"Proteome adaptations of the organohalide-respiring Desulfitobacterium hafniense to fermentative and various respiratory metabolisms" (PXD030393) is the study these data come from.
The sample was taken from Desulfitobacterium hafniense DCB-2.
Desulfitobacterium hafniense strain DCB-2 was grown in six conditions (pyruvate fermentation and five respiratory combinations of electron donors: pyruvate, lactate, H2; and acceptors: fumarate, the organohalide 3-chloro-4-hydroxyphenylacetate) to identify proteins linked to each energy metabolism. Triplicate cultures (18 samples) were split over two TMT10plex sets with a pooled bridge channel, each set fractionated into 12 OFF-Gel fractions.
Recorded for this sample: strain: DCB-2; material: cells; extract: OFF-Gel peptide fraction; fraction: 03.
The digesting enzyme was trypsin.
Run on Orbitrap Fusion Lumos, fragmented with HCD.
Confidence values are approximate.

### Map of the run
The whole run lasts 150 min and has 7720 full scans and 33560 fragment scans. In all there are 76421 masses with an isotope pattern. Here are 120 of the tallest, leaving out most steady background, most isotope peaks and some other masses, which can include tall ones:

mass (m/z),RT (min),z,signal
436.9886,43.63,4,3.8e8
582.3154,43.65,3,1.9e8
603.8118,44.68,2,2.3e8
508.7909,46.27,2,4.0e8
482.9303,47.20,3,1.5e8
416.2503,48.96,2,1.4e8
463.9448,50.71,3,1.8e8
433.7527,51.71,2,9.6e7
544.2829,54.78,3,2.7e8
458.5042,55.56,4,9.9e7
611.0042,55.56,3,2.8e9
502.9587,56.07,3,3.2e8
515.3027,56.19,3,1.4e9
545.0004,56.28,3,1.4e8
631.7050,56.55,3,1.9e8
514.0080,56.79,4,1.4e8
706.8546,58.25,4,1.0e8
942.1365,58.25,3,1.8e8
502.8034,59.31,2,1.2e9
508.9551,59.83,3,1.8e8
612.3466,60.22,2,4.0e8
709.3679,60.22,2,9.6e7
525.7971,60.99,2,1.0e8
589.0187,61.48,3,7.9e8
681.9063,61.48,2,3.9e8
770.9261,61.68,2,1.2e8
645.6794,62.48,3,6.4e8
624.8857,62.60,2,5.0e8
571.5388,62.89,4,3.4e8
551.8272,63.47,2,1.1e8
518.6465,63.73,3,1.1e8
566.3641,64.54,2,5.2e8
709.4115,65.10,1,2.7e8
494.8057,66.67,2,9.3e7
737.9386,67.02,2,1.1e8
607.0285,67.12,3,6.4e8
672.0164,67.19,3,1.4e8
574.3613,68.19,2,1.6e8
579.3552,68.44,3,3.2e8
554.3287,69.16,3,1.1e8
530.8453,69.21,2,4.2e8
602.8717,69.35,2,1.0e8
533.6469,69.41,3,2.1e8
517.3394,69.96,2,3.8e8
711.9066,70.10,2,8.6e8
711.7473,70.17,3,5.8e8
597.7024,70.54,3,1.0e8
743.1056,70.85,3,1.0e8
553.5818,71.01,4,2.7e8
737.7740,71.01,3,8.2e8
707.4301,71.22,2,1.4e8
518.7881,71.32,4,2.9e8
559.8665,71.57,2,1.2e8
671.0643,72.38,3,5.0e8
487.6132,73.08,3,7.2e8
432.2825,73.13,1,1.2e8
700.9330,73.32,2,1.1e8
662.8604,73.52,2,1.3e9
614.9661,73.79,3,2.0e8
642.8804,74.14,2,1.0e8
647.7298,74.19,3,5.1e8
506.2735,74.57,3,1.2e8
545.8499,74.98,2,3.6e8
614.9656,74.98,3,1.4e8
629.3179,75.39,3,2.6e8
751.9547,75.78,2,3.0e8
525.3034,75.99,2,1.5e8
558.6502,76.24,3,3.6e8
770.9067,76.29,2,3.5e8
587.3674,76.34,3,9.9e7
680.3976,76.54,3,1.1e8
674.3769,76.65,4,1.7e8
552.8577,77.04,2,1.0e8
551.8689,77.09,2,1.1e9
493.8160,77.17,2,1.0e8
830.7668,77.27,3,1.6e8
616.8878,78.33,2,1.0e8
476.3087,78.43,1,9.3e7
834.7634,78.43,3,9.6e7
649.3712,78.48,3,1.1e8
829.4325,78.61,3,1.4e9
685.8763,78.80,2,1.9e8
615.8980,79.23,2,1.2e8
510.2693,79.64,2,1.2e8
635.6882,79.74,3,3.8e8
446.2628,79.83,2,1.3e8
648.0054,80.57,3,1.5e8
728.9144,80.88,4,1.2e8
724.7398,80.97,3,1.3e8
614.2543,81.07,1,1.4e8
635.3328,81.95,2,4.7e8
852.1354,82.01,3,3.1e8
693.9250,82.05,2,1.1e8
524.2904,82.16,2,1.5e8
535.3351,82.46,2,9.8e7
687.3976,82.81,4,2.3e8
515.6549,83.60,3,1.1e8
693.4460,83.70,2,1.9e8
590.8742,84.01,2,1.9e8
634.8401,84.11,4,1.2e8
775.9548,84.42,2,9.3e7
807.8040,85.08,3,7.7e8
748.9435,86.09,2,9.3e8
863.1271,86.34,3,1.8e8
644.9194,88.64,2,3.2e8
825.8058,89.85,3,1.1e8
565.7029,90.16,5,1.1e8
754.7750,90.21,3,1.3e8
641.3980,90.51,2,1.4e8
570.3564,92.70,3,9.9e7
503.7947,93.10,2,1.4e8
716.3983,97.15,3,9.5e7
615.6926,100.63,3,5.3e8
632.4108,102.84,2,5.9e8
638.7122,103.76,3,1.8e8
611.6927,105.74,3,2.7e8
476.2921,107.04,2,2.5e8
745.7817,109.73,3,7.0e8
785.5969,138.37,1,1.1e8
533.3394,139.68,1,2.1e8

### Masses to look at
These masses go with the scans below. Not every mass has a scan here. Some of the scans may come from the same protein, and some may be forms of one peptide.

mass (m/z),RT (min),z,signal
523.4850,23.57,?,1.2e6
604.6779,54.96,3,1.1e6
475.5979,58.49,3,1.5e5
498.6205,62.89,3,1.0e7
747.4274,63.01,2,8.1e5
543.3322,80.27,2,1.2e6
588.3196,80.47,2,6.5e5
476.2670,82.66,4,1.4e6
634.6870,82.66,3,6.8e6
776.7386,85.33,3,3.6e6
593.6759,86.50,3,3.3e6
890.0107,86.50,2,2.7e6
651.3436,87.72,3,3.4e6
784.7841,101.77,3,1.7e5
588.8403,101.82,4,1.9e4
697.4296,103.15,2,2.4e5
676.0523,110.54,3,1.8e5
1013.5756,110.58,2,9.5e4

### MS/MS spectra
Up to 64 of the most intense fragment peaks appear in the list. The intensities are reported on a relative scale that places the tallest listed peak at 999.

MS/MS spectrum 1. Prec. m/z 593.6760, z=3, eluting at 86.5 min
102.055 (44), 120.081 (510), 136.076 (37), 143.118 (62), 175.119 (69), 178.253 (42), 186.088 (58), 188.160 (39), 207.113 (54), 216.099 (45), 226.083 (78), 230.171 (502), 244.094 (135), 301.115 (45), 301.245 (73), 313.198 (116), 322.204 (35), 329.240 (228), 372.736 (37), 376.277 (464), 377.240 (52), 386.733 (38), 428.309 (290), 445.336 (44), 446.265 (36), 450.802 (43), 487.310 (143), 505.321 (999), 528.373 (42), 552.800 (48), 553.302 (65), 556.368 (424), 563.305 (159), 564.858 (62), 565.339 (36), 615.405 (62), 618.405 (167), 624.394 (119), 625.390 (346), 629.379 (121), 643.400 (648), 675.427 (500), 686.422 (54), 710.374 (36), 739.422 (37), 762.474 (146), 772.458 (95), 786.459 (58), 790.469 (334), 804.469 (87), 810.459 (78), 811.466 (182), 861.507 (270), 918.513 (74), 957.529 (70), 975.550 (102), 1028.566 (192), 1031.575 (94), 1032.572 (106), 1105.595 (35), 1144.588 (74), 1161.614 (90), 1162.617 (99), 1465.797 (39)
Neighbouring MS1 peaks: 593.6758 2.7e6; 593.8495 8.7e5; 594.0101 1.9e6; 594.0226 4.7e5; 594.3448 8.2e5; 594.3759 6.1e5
Sequence: [+229.1629]-VVQSFANEGIEK[+229.1629]
Posterior probability: 99%
Other candidates: -
Peak assignments:
- 102.055: immonium E
- 120.081: immonium F
- 186.088: int. AN
- 216.099: int. QS
- 226.083: int. NE-H2O
- 230.171: tag ion
- 244.094: int. NE
- 301.115: int. NEG
- 301.245: a1
- 329.240: b1
- 376.277: y1
- 428.309: b2
- 487.310: y2-H2O
- 505.321: y2
- 528.373: a3
- 556.368: b3
- 615.405: a4
- 618.405: y3
- 625.390: b4-H2O
- 643.400: b4
- 675.427: y4
- 762.474: a5
- 772.458: b5-H2O
- 786.459: y5-H2O
- 790.469: b5
- 804.469: y5
- 861.507: b6
- 918.513: y6
- 975.550: b7
- 1144.588: b9-NH3
- 1161.614: b9
- 1162.617: b9 M+1

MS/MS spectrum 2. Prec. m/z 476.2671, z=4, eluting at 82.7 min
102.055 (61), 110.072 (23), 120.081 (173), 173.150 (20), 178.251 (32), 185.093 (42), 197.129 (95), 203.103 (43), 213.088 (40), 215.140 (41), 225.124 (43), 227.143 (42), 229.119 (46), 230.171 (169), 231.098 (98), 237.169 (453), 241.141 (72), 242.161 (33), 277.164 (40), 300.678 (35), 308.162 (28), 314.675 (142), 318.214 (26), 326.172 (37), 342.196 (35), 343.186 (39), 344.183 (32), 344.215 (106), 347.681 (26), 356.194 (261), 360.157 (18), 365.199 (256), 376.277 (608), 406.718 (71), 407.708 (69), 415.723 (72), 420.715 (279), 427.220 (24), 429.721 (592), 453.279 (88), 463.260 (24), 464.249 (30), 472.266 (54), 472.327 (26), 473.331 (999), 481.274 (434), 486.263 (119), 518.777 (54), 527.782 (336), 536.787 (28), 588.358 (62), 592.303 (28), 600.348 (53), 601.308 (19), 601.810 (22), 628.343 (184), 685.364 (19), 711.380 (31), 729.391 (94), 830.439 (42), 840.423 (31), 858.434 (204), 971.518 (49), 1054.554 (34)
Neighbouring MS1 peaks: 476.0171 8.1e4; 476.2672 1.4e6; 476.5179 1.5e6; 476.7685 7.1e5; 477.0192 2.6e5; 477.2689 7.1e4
Sequence: [+229.1629]-NHFTELTEIDPK[+229.1629]
Posterior probability: 99%
Other candidates: -
Peak assignments:
- 102.055: immonium E
- 110.072: immonium H
- 120.081: immonium F
- 185.093: int. DP-CO
- 197.129: int. LT-H2O
- 203.103: int. TE-CO
- 213.088: int. DP
- 215.140: int. LT
- 229.119: int. ID
- 230.171: tag ion
- 231.098: int. TE
- 237.169: y2++
- 241.141: b2++
- 314.675: b3++
- 326.172: int. IDP
- 344.183: int. TEL
- 344.215: b1
- 356.194: b4-H2O++
- 365.199: b4++
- 376.277: y1
- 420.715: b5-H2O++
- 429.721: b5++
- 453.279: a2
- 463.260: b2-H2O
- 464.249: b2-NH3
- 473.331: y2
- 481.274: b2
- 486.263: b6++
- 527.782: b7-H2O++
- 536.787: b7++
- 588.358: y3
- 592.303: b8-H2O++
- 600.348: a3
- 601.308: b8++
- 601.810: b8++ M+1
- 628.343: b3
- 729.391: b4
- 830.439: a5
- 840.423: b5-H2O
- 858.434: b5
- 971.518: b6
- 1054.554: b7-H2O

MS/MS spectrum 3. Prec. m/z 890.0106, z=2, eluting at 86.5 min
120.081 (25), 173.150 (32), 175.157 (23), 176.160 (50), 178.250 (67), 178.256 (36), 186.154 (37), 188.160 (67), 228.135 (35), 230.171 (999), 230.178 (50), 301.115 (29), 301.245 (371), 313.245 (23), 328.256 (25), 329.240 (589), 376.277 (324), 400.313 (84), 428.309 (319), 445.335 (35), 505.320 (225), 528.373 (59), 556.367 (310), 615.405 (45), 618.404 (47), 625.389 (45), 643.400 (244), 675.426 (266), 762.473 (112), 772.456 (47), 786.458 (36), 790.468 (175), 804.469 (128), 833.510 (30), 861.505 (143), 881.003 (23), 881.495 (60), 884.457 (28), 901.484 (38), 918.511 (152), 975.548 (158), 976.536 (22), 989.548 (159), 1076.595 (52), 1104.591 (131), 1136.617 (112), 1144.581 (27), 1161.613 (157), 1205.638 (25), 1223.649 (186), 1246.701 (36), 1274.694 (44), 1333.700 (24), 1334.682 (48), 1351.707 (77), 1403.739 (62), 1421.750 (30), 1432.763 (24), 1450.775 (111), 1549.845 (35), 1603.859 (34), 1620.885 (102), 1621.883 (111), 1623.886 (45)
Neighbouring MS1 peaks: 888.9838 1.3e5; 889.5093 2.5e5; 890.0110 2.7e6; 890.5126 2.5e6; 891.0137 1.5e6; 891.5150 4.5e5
Same neutral mass as scan 1, in a different charge state and at about the same time. The peaks in common include that scan's b7, b9, y1, y2, y3, y4, y5 and y6.
Sequence: [+229.1629]-VVQSFANEGIEK[+229.1629]
Posterior probability: 99%
Other candidates: -
Peak assignments:
- 120.081: immonium F
- 228.135: int. VQ
- 230.171: tag ion
- 301.115: int. NEG
- 301.245: a1
- 329.240: b1
- 376.277: y1
- 400.313: a2
- 428.309: b2
- 505.320: y2
- 528.373: a3
- 556.367: b3
- 615.405: a4
- 618.404: y3
- 625.389: b4-H2O
- 643.400: b4
- 675.426: y4
- 762.473: a5
- 772.456: b5-H2O
- 786.458: y5-H2O
- 790.468: b5
- 804.469: y5
- 833.510: a6
- 861.505: b6
- 881.003: precursor-H2O++
- 881.495: precursor-NH3++
- 901.484: y6-NH3
- 918.511: y6
- 975.548: b7
- 989.548: y7
- 1076.595: a8
- 1104.591: b8
- 1136.617: y8
- 1144.581: b9-NH3
- 1161.613: b9
- 1205.638: y9-H2O
- 1223.649: y9
- 1246.701: a10
- 1274.694: b10
- 1333.700: y10-H2O
- 1334.682: y10-NH3
- 1351.707: y10
- 1403.739: b11
- 1432.763: y11-H2O
- 1450.775: y11

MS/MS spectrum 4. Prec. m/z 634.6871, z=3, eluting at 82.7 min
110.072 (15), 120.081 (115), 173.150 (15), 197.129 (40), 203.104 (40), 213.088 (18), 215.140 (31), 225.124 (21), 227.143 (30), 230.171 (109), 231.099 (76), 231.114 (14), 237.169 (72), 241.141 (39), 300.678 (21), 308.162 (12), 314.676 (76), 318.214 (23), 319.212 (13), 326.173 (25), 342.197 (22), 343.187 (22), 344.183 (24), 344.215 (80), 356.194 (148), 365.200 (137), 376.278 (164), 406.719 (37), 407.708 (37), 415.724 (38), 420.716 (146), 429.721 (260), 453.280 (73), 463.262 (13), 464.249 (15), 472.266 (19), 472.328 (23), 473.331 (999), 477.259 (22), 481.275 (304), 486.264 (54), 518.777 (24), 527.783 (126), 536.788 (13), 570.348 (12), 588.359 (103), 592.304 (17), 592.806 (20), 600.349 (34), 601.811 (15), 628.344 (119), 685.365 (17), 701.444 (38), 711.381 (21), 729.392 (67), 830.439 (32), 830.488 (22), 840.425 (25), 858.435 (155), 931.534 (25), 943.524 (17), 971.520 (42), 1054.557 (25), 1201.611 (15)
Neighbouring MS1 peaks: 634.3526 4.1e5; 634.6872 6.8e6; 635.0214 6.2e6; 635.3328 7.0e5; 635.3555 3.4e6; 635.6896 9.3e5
The same neutral mass as scan 2, in a different charge state and at about the same time. Recurring here: that scan's b5++, b6, b6++, b7++, y1, y2, y2++ and y3.
Sequence: [+229.1629]-NHFTELTEIDPK[+229.1629]
Posterior probability: 99%
Other candidates: -
Peak assignments:
- 110.072: immonium H
- 120.081: immonium F
- 197.129: int. LT-H2O
- 203.104: int. TE-CO
- 213.088: int. DP
- 215.140: int. LT
- 230.171: tag ion
- 231.099: int. TE
- 237.169: y2++
- 241.141: b2++
- 314.676: b3++
- 326.173: int. IDP
- 344.183: int. TEL
- 344.215: b1
- 356.194: b4-H2O++
- 365.200: b4++
- 376.278: y1
- 420.716: b5-H2O++
- 429.721: b5++
- 453.280: a2
- 463.262: b2-H2O
- 464.249: b2-NH3
- 473.331: y2
- 477.259: b6-H2O++
- 481.275: b2
- 486.264: b6++
- 527.783: b7-H2O++
- 536.788: b7++
- 570.348: y3-H2O
- 588.359: y3
- 592.304: b8-H2O++
- 592.806: b8-H2O++ M+1
- 600.349: a3
- 628.344: b3
- 701.444: y4
- 729.392: b4
- 830.439: a5
- 830.488: y5
- 840.425: b5-H2O
- 858.435: b5
- 931.534: y6
- 943.524: a6
- 971.520: b6
- 1054.557: b7-H2O
- 1201.611: b8

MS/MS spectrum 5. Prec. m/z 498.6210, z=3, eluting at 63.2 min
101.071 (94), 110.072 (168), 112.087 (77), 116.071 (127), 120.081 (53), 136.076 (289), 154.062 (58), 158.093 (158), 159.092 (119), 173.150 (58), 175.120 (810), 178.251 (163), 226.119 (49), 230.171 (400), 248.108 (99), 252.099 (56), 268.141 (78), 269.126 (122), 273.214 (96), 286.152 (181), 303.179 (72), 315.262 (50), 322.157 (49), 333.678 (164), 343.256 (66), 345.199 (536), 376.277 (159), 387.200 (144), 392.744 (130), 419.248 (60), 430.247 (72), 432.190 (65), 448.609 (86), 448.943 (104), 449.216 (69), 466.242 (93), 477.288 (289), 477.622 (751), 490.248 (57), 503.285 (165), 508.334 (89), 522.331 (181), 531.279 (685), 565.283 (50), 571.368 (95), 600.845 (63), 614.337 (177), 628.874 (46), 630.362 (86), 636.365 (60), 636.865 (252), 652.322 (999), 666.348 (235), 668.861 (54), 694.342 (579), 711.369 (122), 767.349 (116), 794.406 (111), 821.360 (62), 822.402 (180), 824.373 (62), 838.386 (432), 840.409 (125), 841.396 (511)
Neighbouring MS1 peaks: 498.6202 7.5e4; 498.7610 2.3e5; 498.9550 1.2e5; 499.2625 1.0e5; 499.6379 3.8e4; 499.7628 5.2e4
Sequence: [+229.1629]-IIDK[+229.1629]DM[+15.9949]ER
Posterior probability: 90%
Other candidates: -
Peak assignments:
- 112.087: immonium R-NH3
- 158.093: y1-NH3
- 175.120: y1
- 230.171: tag ion
- 286.152: y2-H2O
- 315.262: a1
- 343.256: b1
- 387.200: y3-CH4SO
- 477.288: precursor-CH4SO+++
- 522.331: b5++
- 571.368: b3

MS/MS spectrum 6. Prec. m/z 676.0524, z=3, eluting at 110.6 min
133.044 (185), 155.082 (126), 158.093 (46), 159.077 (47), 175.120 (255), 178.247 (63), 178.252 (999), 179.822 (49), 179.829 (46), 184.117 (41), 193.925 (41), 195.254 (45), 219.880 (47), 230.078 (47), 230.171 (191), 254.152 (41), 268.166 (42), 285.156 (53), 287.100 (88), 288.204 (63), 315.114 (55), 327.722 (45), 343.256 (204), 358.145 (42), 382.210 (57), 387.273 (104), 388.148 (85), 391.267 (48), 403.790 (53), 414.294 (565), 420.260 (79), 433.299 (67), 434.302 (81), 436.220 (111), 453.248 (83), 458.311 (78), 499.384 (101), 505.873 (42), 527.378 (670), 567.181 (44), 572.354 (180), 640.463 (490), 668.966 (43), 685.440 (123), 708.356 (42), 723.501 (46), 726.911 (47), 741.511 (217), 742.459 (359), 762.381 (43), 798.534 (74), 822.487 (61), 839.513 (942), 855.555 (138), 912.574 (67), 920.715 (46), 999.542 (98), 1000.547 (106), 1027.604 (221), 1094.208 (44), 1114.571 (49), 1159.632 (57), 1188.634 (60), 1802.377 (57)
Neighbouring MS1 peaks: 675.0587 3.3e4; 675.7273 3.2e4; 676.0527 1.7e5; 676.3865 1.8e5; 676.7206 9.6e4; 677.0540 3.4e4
Sequence: [+229.1629]-LAILTGGGDC[+57.0215]PGLNAVIR
Posterior probability: 99%
Other candidates: -
Peak assignments:
- 133.044: immonium C(cam)
- 155.082: int. PG
- 158.093: y1-NH3
- 159.077: int. TG
- 175.120: y1
- 230.078: int. GGD
- 230.171: tag ion
- 268.166: int. PGL
- 285.156: int. GLN
- 287.100: int. GGGD
- 288.204: y2
- 315.114: int. C[+57.0215]PG
- 343.256: b1
- 382.210: int. PGLN
- 387.273: y3
- 414.294: b2
- 420.260: y8++
- 453.248: int. PGLNA
- 458.311: y4
- 499.384: a3
- 527.378: b3
- 572.354: y5
- 640.463: b4
- 685.440: y6
- 723.501: b5-H2O
- 741.511: b5
- 742.459: y7
- 798.534: b6
- 822.487: y8-NH3
- 839.513: y8
- 855.555: b7
- 912.574: b8
- 999.542: y9
- 1000.547: y9 M+1
- 1027.604: b9
- 1114.571: y10

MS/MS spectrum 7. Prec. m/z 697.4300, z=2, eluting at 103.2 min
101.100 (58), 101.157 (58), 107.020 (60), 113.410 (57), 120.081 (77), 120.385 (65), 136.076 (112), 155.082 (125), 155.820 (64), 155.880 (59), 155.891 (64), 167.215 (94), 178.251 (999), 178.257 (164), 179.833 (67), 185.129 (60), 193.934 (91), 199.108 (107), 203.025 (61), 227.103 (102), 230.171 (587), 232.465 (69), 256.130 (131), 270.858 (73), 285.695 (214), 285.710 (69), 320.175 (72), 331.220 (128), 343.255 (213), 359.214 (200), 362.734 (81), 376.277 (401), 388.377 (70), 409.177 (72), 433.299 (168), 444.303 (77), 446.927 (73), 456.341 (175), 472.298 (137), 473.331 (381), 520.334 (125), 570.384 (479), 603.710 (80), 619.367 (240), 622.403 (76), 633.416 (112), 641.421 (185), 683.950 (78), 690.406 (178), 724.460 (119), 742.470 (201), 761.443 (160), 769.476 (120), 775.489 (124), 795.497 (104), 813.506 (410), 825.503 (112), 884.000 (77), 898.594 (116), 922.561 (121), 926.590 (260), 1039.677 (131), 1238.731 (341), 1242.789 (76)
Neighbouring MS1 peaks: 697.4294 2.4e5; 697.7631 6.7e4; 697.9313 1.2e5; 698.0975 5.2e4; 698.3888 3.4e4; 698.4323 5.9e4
Sequence: [+229.1629]-ELFAALSGK[+229.1629]
Posterior probability: 99%
Other candidates: -
Peak assignments:
- 120.081: immonium F
- 230.171: tag ion
- 331.220: a1
- 359.214: b1
- 376.277: y1
- 433.299: y2
- 444.303: a2
- 472.298: b2
- 520.334: y3
- 619.367: b3
- 633.416: y4
- 690.406: b4
- 761.443: b5
- 775.489: y6
- 922.561: y7

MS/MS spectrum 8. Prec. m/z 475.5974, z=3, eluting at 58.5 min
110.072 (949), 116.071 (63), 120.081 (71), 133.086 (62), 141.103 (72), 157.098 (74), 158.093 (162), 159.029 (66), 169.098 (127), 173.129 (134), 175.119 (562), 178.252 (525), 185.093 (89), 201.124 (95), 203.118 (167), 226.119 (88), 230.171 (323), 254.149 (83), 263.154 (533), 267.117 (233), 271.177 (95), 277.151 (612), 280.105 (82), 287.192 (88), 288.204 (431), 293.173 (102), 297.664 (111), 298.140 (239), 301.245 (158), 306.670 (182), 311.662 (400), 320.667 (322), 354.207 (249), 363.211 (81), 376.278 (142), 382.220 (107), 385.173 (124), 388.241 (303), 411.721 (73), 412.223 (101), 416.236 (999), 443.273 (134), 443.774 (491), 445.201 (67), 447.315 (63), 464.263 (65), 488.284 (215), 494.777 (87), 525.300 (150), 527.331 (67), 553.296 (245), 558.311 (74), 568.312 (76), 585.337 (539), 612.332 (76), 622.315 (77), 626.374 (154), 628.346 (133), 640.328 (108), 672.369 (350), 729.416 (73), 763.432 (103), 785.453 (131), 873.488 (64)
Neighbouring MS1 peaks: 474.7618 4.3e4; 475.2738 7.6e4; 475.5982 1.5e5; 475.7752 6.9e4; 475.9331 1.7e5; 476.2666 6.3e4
Sequence: [+229.1629]-GEHSLSPAEIR
Posterior probability: 99%
Other candidates: -
Peak assignments:
- 110.072: immonium H
- 141.103: int. PA-CO
- 157.098: int. SP-CO
- 158.093: y1-NH3
- 169.098: int. PA
- 173.129: int. SL-CO
- 175.119: y1
- 185.093: int. SP
- 201.124: int. SL
- 230.171: tag ion
- 271.177: y2-NH3
- 277.151: b3++
- 287.192: b1
- 288.204: y2
- 293.173: y5++
- 298.140: int. PAE
- 311.662: b4-H2O++
- 320.667: b4++
- 385.173: int. SPAE
- 388.241: a2
- 411.721: b6-H2O++
- 416.236: b2
- 488.284: y4
- 525.300: a3
- 553.296: b3
- 568.312: y5-NH3
- 585.337: y5
- 612.332: a4
- 622.315: b4-H2O
- 640.328: b4
- 672.369: y6
- 785.453: y7

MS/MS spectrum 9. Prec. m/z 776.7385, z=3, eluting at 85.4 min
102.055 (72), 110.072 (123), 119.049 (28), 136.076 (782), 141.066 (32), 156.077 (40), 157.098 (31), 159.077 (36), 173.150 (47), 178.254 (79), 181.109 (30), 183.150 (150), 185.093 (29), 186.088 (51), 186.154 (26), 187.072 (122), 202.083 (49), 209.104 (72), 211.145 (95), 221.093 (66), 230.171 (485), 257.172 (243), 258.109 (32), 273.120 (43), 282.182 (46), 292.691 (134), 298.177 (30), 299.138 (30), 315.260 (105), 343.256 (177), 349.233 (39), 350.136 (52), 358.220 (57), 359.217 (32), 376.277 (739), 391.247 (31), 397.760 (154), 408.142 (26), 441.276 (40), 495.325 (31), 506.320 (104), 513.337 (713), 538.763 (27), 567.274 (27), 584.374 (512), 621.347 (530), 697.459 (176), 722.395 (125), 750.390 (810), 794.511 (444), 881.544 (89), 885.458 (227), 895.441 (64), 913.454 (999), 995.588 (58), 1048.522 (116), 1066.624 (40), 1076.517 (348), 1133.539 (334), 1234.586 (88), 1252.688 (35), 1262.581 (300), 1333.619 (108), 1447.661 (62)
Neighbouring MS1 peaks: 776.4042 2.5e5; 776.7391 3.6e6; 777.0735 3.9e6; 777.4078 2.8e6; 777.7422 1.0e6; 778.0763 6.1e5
Sequence: [+229.1629]-LYDEYYGEANSPLAHK[+229.1629]
Posterior probability: 99%
Other candidates: -
Peak assignments:
- 102.055: immonium E
- 110.072: immonium H
- 136.076: immonium Y
- 157.098: int. SP-CO
- 159.077: int. GE-CO
- 181.109: int. AH-CO
- 183.150: int. PL-CO
- 185.093: int. SP
- 186.088: int. AN
- 187.072: int. GE
- 202.083: int. NS
- 209.104: int. AH
- 211.145: int. PL
- 221.093: int. YG
- 230.171: tag ion
- 257.172: y2++
- 258.109: int. GEA
- 273.120: int. ANS
- 282.182: int. PLA
- 292.691: y3++
- 298.177: int. SPL
- 299.138: int. NSP
- 315.260: a1
- 343.256: b1
- 349.233: y4++
- 350.136: int. YGE
- 376.277: y1
- 397.760: y5++
- 408.142: int. YDE
- 441.276: y6++
- 495.325: y2-H2O
- 506.320: b2
- 513.337: y2
- 584.374: y3
- 621.347: b3
- 697.459: y4
- 722.395: a4
- 750.390: b4
- 794.511: y5
- 881.544: y6
- 885.458: a5
- 895.441: b5-H2O
- 913.454: b5
- 995.588: y7
- 1048.522: a6
- 1066.624: y8
- 1076.517: b6
- 1133.539: b7
- 1234.586: a8
- 1252.688: y10
- 1262.581: b8
- 1333.619: b9
- 1447.661: b10

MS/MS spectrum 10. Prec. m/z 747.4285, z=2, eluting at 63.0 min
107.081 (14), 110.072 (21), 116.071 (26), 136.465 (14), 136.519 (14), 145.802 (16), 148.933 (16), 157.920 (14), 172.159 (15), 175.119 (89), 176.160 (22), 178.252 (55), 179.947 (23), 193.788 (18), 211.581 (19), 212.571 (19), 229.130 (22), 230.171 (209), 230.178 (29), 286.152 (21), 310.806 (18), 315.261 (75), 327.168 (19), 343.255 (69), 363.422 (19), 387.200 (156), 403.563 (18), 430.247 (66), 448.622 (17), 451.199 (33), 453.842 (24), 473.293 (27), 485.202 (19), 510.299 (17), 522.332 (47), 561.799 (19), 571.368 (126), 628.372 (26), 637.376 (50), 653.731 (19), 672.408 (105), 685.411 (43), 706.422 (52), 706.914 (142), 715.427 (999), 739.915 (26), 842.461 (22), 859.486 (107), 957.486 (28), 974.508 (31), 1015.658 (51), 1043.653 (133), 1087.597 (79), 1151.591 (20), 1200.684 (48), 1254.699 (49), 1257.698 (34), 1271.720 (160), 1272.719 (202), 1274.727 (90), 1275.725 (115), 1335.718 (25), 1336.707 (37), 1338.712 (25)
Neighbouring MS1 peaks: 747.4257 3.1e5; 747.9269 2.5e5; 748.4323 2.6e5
The same neutral mass as scan 5, at another charge and at about the same time. The peaks in common include that scan's b1, b3, b5++ and y1.
Sequence: [+229.1629]-IIDK[+229.1629]DM[+15.9949]ER
Posterior probability: 90%
Other candidates: -
Peak assignments:
- 175.119: y1
- 230.171: tag ion
- 286.152: y2-H2O
- 315.261: a1
- 343.255: b1
- 387.200: y3-CH4SO
- 451.199: y3
- 522.332: b5++
- 571.368: b3
- 715.427: precursor-CH4SO++
- 859.486: y5-CH4SO
- 974.508: y6-CH4SO
- 1015.658: a5
- 1043.653: b5
- 1087.597: y7-CH4SO
- 1151.591: y7

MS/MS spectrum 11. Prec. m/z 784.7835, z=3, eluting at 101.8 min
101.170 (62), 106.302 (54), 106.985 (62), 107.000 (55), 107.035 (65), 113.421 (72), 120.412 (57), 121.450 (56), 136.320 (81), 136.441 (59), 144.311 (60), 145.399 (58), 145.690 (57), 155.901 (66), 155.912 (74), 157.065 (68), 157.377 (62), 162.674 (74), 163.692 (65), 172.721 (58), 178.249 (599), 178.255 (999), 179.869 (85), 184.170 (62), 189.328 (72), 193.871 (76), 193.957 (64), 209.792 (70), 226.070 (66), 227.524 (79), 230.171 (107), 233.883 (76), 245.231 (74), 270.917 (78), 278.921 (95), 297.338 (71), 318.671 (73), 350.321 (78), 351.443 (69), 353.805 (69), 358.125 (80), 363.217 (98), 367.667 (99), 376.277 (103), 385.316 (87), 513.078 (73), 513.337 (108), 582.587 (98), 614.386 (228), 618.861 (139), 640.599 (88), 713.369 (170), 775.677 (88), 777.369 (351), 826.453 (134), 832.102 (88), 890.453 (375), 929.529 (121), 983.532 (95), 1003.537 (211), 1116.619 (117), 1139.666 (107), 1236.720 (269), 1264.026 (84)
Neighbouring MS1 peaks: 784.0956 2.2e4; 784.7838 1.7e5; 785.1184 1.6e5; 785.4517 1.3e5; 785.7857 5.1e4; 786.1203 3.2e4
Sequence: [+229.1629]-AEAM[+15.9949]EIIIPPLSQ[+0.9840]VTHK[+229.1629]
Posterior probability: 95%
Other candidates: -
Peak assignments:
- 230.171: tag ion
- 376.277: y1
- 513.337: y2
- 614.386: y3
- 618.861: y9++
- 713.369: b5-CH4SO
- 777.369: b5
- 826.453: b6-CH4SO
- 890.453: b6
- 929.529: y6
- 1003.537: b7
- 1116.619: b8
- 1139.666: y8
- 1236.720: y9

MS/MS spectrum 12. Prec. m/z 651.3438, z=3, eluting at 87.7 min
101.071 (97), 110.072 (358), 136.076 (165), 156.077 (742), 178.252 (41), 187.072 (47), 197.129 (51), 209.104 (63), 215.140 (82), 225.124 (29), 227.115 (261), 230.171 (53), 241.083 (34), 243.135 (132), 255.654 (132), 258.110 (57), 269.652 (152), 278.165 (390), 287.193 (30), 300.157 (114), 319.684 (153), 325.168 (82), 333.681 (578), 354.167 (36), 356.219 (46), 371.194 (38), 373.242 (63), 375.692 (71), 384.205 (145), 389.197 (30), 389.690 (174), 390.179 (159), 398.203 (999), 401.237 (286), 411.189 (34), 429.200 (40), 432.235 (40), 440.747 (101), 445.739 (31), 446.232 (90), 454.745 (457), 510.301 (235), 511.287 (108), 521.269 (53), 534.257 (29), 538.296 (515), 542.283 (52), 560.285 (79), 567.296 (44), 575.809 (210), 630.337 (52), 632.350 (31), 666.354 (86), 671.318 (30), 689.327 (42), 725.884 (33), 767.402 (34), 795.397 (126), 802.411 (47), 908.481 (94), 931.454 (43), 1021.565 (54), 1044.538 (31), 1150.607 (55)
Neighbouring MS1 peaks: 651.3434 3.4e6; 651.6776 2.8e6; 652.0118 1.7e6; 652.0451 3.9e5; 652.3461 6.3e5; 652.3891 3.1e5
Sequence: [+229.1629]-GNHQELLEIEGIYAH
Posterior probability: 99%
Other candidates: -
Peak assignments:
- 101.071: immonium Q
- 110.072: immonium H
- 136.076: immonium Y
- 156.077: y1
- 187.072: int. EG
- 209.104: y2-H2O
- 215.140: int. EL-CO
- 225.124: int. EL-H2O
- 227.115: y2
- 230.171: tag ion
- 243.135: int. EL
- 258.110: int. QE
- 269.652: b3++
- 287.193: b1
- 300.157: int. IEG
- 325.168: b4-NH3++
- 333.681: b4++
- 356.219: int. ELL
- 371.194: int. QEL
- 373.242: a2
- 384.205: b2-NH3
- 389.197: b5-H2O++
- 389.690: b5-NH3++
- 390.179: y3
- 398.203: b5++
- 401.237: b2
- 429.200: int. EIEG
- 445.739: b6-H2O++
- 446.232: b6-NH3++
- 454.745: b6++
- 510.301: a3
- 511.287: b7++
- 521.269: b3-NH3
- 538.296: b3
- 560.285: y5
- 567.296: b8-NH3++
- 575.809: b8++
- 632.350: b9++
- 666.354: b4
- 671.318: y6-H2O
- 689.327: y6
- 767.402: a5
- 795.397: b5
- 802.411: y7
- 908.481: b6
- 931.454: y8
- 1021.565: b7
- 1044.538: y9
- 1150.607: b8

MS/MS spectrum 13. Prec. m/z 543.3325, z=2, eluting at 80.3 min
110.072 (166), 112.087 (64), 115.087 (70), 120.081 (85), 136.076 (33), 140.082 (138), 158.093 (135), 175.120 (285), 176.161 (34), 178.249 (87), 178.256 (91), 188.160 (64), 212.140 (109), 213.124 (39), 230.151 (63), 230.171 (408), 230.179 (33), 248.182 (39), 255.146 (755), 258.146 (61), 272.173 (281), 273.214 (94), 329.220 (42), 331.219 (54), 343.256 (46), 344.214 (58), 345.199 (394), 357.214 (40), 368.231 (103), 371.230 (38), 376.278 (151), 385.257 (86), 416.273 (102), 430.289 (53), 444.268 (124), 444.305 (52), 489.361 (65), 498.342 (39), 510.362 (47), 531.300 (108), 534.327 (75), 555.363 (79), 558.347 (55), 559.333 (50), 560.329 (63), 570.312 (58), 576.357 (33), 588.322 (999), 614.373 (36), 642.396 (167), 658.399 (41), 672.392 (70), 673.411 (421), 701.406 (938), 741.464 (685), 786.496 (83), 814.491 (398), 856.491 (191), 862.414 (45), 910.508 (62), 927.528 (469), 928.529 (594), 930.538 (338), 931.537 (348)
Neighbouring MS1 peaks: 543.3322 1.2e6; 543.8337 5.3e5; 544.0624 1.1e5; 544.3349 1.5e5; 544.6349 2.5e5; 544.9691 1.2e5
Sequence: [+229.1629]-DVSGILPR
Posterior probability: 99%
Other candidates: -
Peak assignments:
- 112.087: immonium R-NH3
- 158.093: y1-NH3
- 175.120: y1
- 230.171: tag ion
- 255.146: y2-NH3
- 258.146: int. SGI
- 272.173: y2
- 345.199: b1
- 357.214: int. VSGI
- 368.231: y3-NH3
- 371.230: int. SGIL
- 385.257: y3
- 416.273: a2
- 444.268: b2
- 498.342: y4
- 531.300: b3
- 534.327: precursor-H2O++
- 555.363: y5
- 560.329: a4
- 570.312: b4-H2O
- 588.322: b4
- 642.396: y6
- 673.411: a5
- 701.406: b5
- 741.464: y7
- 786.496: a6
- 814.491: b6

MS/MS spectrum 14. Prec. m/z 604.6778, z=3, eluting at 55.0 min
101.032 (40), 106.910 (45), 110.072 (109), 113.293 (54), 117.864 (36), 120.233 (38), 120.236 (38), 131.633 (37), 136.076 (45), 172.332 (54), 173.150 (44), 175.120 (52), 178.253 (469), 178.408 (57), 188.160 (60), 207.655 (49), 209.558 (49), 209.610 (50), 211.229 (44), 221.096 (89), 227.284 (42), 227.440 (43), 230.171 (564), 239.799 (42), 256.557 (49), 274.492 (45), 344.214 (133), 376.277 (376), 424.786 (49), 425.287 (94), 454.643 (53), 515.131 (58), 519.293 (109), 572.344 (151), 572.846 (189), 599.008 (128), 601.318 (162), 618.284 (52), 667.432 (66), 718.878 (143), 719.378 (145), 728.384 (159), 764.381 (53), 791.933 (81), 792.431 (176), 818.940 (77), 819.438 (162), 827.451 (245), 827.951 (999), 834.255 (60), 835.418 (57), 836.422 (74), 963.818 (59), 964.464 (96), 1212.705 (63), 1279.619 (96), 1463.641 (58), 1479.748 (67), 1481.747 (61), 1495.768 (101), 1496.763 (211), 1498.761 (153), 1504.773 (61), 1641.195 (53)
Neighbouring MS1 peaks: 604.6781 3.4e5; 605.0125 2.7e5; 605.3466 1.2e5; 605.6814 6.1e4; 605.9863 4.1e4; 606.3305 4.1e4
Sequence: [+229.1629]-NQEYAEK[+229.1629]DK[+229.1629]
Posterior probability: 85%
Other candidates: -
Peak assignments:
- 136.076: immonium Y
- 230.171: tag ion
- 344.214: b1
- 376.277: y1
- 424.786: y3++
- 599.008: precursor-NH3+++
- 601.318: b3
- 718.878: b8++
- 719.378: b8++ M+1
- 764.381: b4
- 835.418: b5
- 964.464: b6

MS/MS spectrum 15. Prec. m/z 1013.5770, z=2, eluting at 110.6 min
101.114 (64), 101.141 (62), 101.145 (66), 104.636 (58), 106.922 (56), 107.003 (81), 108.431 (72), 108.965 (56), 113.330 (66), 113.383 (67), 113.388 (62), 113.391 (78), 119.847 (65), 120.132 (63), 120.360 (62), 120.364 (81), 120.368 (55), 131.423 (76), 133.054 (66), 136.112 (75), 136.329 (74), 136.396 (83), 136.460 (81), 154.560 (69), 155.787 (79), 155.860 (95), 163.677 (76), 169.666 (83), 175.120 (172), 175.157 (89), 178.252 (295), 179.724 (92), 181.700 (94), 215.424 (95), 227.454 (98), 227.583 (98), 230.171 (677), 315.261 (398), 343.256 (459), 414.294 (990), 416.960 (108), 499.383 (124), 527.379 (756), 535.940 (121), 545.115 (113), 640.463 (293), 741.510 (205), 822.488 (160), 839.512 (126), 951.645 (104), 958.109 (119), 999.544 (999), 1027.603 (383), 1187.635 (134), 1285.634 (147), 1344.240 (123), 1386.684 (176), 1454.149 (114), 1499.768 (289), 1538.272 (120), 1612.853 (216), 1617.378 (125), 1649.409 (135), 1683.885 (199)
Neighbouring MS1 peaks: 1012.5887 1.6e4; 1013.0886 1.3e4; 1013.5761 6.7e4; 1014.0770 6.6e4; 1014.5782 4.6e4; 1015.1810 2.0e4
Same neutral mass as scan 6, at another charge and at about the same time. Recurring here: scan 6's b2, b3, b4, b5, b9, y1, y8 and y9.
Sequence: [+229.1629]-LAILTGGGDC[+57.0215]PGLNAVIR
Posterior probability: 90%
Other candidates: -
Peak assignments:
- 175.120: y1
- 230.171: tag ion
- 315.261: a1
- 343.256: b1
- 414.294: b2
- 499.383: a3
- 527.379: b3
- 640.463: b4
- 741.510: b5
- 822.488: y8-NH3
- 839.512: y8
- 999.544: y9
- 1027.603: b9
- 1187.635: b10
- 1285.634: y13
- 1386.684: y14
- 1499.768: y15
- 1612.853: y16
- 1683.885: y17

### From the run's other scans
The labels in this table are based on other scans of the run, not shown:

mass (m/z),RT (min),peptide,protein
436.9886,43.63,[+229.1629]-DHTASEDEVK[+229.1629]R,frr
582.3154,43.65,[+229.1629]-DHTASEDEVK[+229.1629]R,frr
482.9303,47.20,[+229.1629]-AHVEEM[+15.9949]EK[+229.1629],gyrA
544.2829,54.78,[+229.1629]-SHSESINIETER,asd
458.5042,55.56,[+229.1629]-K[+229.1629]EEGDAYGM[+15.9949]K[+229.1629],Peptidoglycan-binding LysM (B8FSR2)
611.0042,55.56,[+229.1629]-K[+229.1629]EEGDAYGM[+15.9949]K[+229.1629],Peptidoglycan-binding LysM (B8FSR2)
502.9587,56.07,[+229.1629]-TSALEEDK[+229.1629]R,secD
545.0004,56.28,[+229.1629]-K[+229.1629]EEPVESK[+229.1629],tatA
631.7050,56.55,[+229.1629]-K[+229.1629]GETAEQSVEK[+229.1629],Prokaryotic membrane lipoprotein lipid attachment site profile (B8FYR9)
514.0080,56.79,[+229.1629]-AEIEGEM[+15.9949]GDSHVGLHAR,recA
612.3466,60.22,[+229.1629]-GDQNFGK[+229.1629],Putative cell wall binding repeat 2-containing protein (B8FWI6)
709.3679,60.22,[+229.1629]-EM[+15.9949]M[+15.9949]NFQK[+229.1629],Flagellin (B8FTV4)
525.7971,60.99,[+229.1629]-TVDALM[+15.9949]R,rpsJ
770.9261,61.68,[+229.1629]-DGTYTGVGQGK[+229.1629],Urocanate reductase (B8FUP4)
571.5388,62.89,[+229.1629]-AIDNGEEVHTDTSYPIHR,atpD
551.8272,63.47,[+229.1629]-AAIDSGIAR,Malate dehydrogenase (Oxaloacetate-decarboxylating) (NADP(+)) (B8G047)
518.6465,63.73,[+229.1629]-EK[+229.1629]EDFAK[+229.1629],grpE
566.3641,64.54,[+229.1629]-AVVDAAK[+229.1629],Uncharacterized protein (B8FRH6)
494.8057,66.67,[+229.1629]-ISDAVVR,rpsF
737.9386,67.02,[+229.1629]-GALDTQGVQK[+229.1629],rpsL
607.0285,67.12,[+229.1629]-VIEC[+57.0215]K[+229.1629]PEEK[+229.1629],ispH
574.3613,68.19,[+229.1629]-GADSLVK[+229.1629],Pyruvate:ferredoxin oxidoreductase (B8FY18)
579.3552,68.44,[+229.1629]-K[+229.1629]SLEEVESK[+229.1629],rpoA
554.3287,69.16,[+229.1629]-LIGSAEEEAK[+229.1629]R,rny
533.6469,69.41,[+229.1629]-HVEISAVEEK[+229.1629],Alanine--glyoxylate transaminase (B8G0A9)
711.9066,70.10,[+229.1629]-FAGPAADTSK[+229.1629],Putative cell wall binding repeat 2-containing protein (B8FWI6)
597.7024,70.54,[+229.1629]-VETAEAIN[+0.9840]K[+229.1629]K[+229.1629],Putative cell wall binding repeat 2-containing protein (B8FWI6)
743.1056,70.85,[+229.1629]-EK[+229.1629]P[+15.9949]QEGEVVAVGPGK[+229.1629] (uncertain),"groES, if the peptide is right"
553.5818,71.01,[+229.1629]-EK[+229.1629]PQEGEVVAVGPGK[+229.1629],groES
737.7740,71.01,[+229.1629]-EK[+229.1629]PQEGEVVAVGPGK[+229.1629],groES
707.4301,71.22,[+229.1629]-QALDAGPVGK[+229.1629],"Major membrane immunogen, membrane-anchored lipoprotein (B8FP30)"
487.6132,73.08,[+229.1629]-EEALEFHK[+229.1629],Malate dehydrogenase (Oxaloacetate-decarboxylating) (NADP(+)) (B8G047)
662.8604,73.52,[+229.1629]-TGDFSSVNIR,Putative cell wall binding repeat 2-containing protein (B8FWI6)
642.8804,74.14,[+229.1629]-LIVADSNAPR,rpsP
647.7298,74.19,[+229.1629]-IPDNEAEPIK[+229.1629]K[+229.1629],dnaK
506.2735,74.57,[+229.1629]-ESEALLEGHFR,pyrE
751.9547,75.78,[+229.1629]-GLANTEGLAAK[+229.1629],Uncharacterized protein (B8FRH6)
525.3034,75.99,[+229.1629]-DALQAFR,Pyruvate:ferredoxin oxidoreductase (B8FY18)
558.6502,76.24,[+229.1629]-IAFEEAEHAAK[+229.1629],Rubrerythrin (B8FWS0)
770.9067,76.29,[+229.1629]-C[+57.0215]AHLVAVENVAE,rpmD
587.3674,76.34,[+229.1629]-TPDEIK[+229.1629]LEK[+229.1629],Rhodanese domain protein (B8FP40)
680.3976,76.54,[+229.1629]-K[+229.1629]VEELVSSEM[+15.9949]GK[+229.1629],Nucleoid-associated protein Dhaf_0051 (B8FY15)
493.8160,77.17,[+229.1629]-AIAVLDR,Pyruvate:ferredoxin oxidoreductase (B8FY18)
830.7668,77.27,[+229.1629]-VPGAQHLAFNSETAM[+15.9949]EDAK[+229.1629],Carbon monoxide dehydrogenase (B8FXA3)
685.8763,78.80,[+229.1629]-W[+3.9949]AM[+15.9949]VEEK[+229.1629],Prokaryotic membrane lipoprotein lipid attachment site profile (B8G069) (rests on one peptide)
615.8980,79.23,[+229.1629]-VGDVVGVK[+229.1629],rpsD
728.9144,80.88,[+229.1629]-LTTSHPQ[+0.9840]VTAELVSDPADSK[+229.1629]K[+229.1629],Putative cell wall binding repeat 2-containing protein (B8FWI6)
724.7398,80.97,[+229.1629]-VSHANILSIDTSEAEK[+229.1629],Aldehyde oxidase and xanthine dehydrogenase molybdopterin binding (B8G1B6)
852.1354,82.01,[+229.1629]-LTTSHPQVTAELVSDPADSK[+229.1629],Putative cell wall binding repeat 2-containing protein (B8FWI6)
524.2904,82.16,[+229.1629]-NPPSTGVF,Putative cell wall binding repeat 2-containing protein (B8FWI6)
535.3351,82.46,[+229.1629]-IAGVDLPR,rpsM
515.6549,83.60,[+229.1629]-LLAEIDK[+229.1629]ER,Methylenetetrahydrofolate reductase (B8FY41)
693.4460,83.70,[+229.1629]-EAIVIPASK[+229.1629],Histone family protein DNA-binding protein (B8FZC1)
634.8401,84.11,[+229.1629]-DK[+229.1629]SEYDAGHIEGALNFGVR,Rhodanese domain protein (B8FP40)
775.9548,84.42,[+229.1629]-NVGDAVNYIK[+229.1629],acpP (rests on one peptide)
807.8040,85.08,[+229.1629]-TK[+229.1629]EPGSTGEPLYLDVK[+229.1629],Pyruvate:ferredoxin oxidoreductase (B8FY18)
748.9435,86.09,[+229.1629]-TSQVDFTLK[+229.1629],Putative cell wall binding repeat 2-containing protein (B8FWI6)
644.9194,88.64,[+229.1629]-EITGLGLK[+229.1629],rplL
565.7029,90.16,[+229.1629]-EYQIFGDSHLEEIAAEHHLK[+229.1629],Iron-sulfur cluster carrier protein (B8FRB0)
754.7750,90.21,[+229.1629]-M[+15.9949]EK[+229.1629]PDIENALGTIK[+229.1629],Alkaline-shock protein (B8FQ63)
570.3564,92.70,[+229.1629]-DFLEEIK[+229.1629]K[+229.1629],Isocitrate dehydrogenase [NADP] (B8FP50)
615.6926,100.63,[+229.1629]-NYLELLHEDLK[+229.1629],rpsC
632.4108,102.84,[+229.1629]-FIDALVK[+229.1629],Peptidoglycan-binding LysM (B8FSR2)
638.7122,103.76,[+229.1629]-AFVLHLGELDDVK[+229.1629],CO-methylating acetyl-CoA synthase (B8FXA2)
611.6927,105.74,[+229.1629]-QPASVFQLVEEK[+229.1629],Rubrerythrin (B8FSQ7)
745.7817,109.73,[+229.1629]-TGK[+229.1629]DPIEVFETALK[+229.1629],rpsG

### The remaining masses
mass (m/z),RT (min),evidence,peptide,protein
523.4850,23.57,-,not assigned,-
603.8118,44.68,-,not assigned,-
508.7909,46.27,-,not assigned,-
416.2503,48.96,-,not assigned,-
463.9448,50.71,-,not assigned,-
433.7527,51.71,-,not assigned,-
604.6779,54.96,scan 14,[+229.1629]-NQEYAEK[+229.1629]DK[+229.1629],Trk system potassium uptake protein TrkA (B8FYK7)
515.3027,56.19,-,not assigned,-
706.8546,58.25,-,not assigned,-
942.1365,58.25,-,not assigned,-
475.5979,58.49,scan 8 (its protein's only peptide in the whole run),[+229.1629]-GEHSLSPAEIR,Uncharacterized protein (B8FRG6) (rests on one peptide)
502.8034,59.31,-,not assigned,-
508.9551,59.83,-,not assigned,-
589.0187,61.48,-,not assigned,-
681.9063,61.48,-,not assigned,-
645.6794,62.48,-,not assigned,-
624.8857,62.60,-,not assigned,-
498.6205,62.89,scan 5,[+229.1629]-IIDK[+229.1629]DM[+15.9949]ER,Trk system potassium uptake protein TrkA (B8FYK7)
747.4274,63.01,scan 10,[+229.1629]-IIDK[+229.1629]DM[+15.9949]ER,Trk system potassium uptake protein TrkA (B8FYK7)
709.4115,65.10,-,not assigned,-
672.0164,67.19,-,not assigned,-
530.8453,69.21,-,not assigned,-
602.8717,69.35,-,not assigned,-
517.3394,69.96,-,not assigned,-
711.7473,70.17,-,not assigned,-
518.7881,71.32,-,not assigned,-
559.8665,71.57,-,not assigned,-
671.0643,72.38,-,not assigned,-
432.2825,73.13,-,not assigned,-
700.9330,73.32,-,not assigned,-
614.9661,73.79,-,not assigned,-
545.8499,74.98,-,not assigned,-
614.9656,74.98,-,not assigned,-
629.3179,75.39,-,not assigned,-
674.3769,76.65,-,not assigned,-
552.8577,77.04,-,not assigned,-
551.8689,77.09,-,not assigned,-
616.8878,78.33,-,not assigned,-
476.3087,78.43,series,"probably a PEG-type polymer or detergent, in a series with steps of C2H4O",-
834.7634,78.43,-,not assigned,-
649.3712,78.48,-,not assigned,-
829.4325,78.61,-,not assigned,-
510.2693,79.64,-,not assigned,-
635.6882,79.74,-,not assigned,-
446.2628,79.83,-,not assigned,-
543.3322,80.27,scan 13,[+229.1629]-DVSGILPR,pfkA
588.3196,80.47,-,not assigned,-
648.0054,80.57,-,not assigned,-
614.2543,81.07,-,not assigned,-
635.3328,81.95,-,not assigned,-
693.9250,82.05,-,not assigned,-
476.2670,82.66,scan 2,[+229.1629]-NHFTELTEIDPK[+229.1629],"Hydrogenase, Fe-only (B8FRF9)"
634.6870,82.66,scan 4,[+229.1629]-NHFTELTEIDPK[+229.1629],"Hydrogenase, Fe-only (B8FRF9)"
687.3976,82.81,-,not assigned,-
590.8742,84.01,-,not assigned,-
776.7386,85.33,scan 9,[+229.1629]-LYDEYYGEANSPLAHK[+229.1629],"Hydrogenase, Fe-only (B8FRF9)"
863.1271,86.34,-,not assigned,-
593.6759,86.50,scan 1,[+229.1629]-VVQSFANEGIEK[+229.1629],ABC transporter related (B8FUE1)
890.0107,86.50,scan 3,[+229.1629]-VVQSFANEGIEK[+229.1629],ABC transporter related (B8FUE1)
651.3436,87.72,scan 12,[+229.1629]-GNHQELLEIEGIYAH,ABC transporter related (B8FUE1)
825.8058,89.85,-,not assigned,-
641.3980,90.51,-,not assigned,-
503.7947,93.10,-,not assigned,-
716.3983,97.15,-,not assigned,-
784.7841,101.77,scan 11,[+229.1629]-AEAM[+15.9949]EIIIPPLSQ[+0.9840]VTHK[+229.1629],Trk system potassium uptake protein TrkA (B8FYK7)
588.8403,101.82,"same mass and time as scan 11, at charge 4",[+229.1629]-AEAM[+15.9949]EIIIPPLSQ[+0.9840]VTHK[+229.1629],Trk system potassium uptake protein TrkA (B8FYK7)
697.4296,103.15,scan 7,[+229.1629]-ELFAALSGK[+229.1629],"Hydrogenase, Fe-only (B8FRF9)"
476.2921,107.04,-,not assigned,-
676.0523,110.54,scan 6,[+229.1629]-LAILTGGGDC[+57.0215]PGLNAVIR,pfkA
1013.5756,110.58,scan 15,[+229.1629]-LAILTGGGDC[+57.0215]PGLNAVIR,pfkA
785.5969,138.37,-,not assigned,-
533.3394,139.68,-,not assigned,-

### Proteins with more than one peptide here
- Scans 1, 3 and 12: 2 peptides of ABC transporter related (Dhaf_2528, B8FUE1). These scans cover residues 210-221 and 555-569 of its 580 residues.
- Scans 2, 4, 7 and 9: 3 peptides of Hydrogenase, Fe-only (Dhaf_2037, B8FRF9). These scans cover residues 815-826, 1029-1044 and 1090-1098 of its 1150 residues.
- Scans 5, 10, 11 and 14: 3 peptides of Trk system potassium uptake protein TrkA (Dhaf_2907, B8FYK7). These scans cover residues 100-108, 255-262 and 374-390 of its 450 residues.
- Scans 6, 13 and 15: 2 peptides of ATP-dependent 6-phosphofructokinase (pfkA, B8FUE2). These scans cover residues 18-35 and 70-77 of its 373 residues.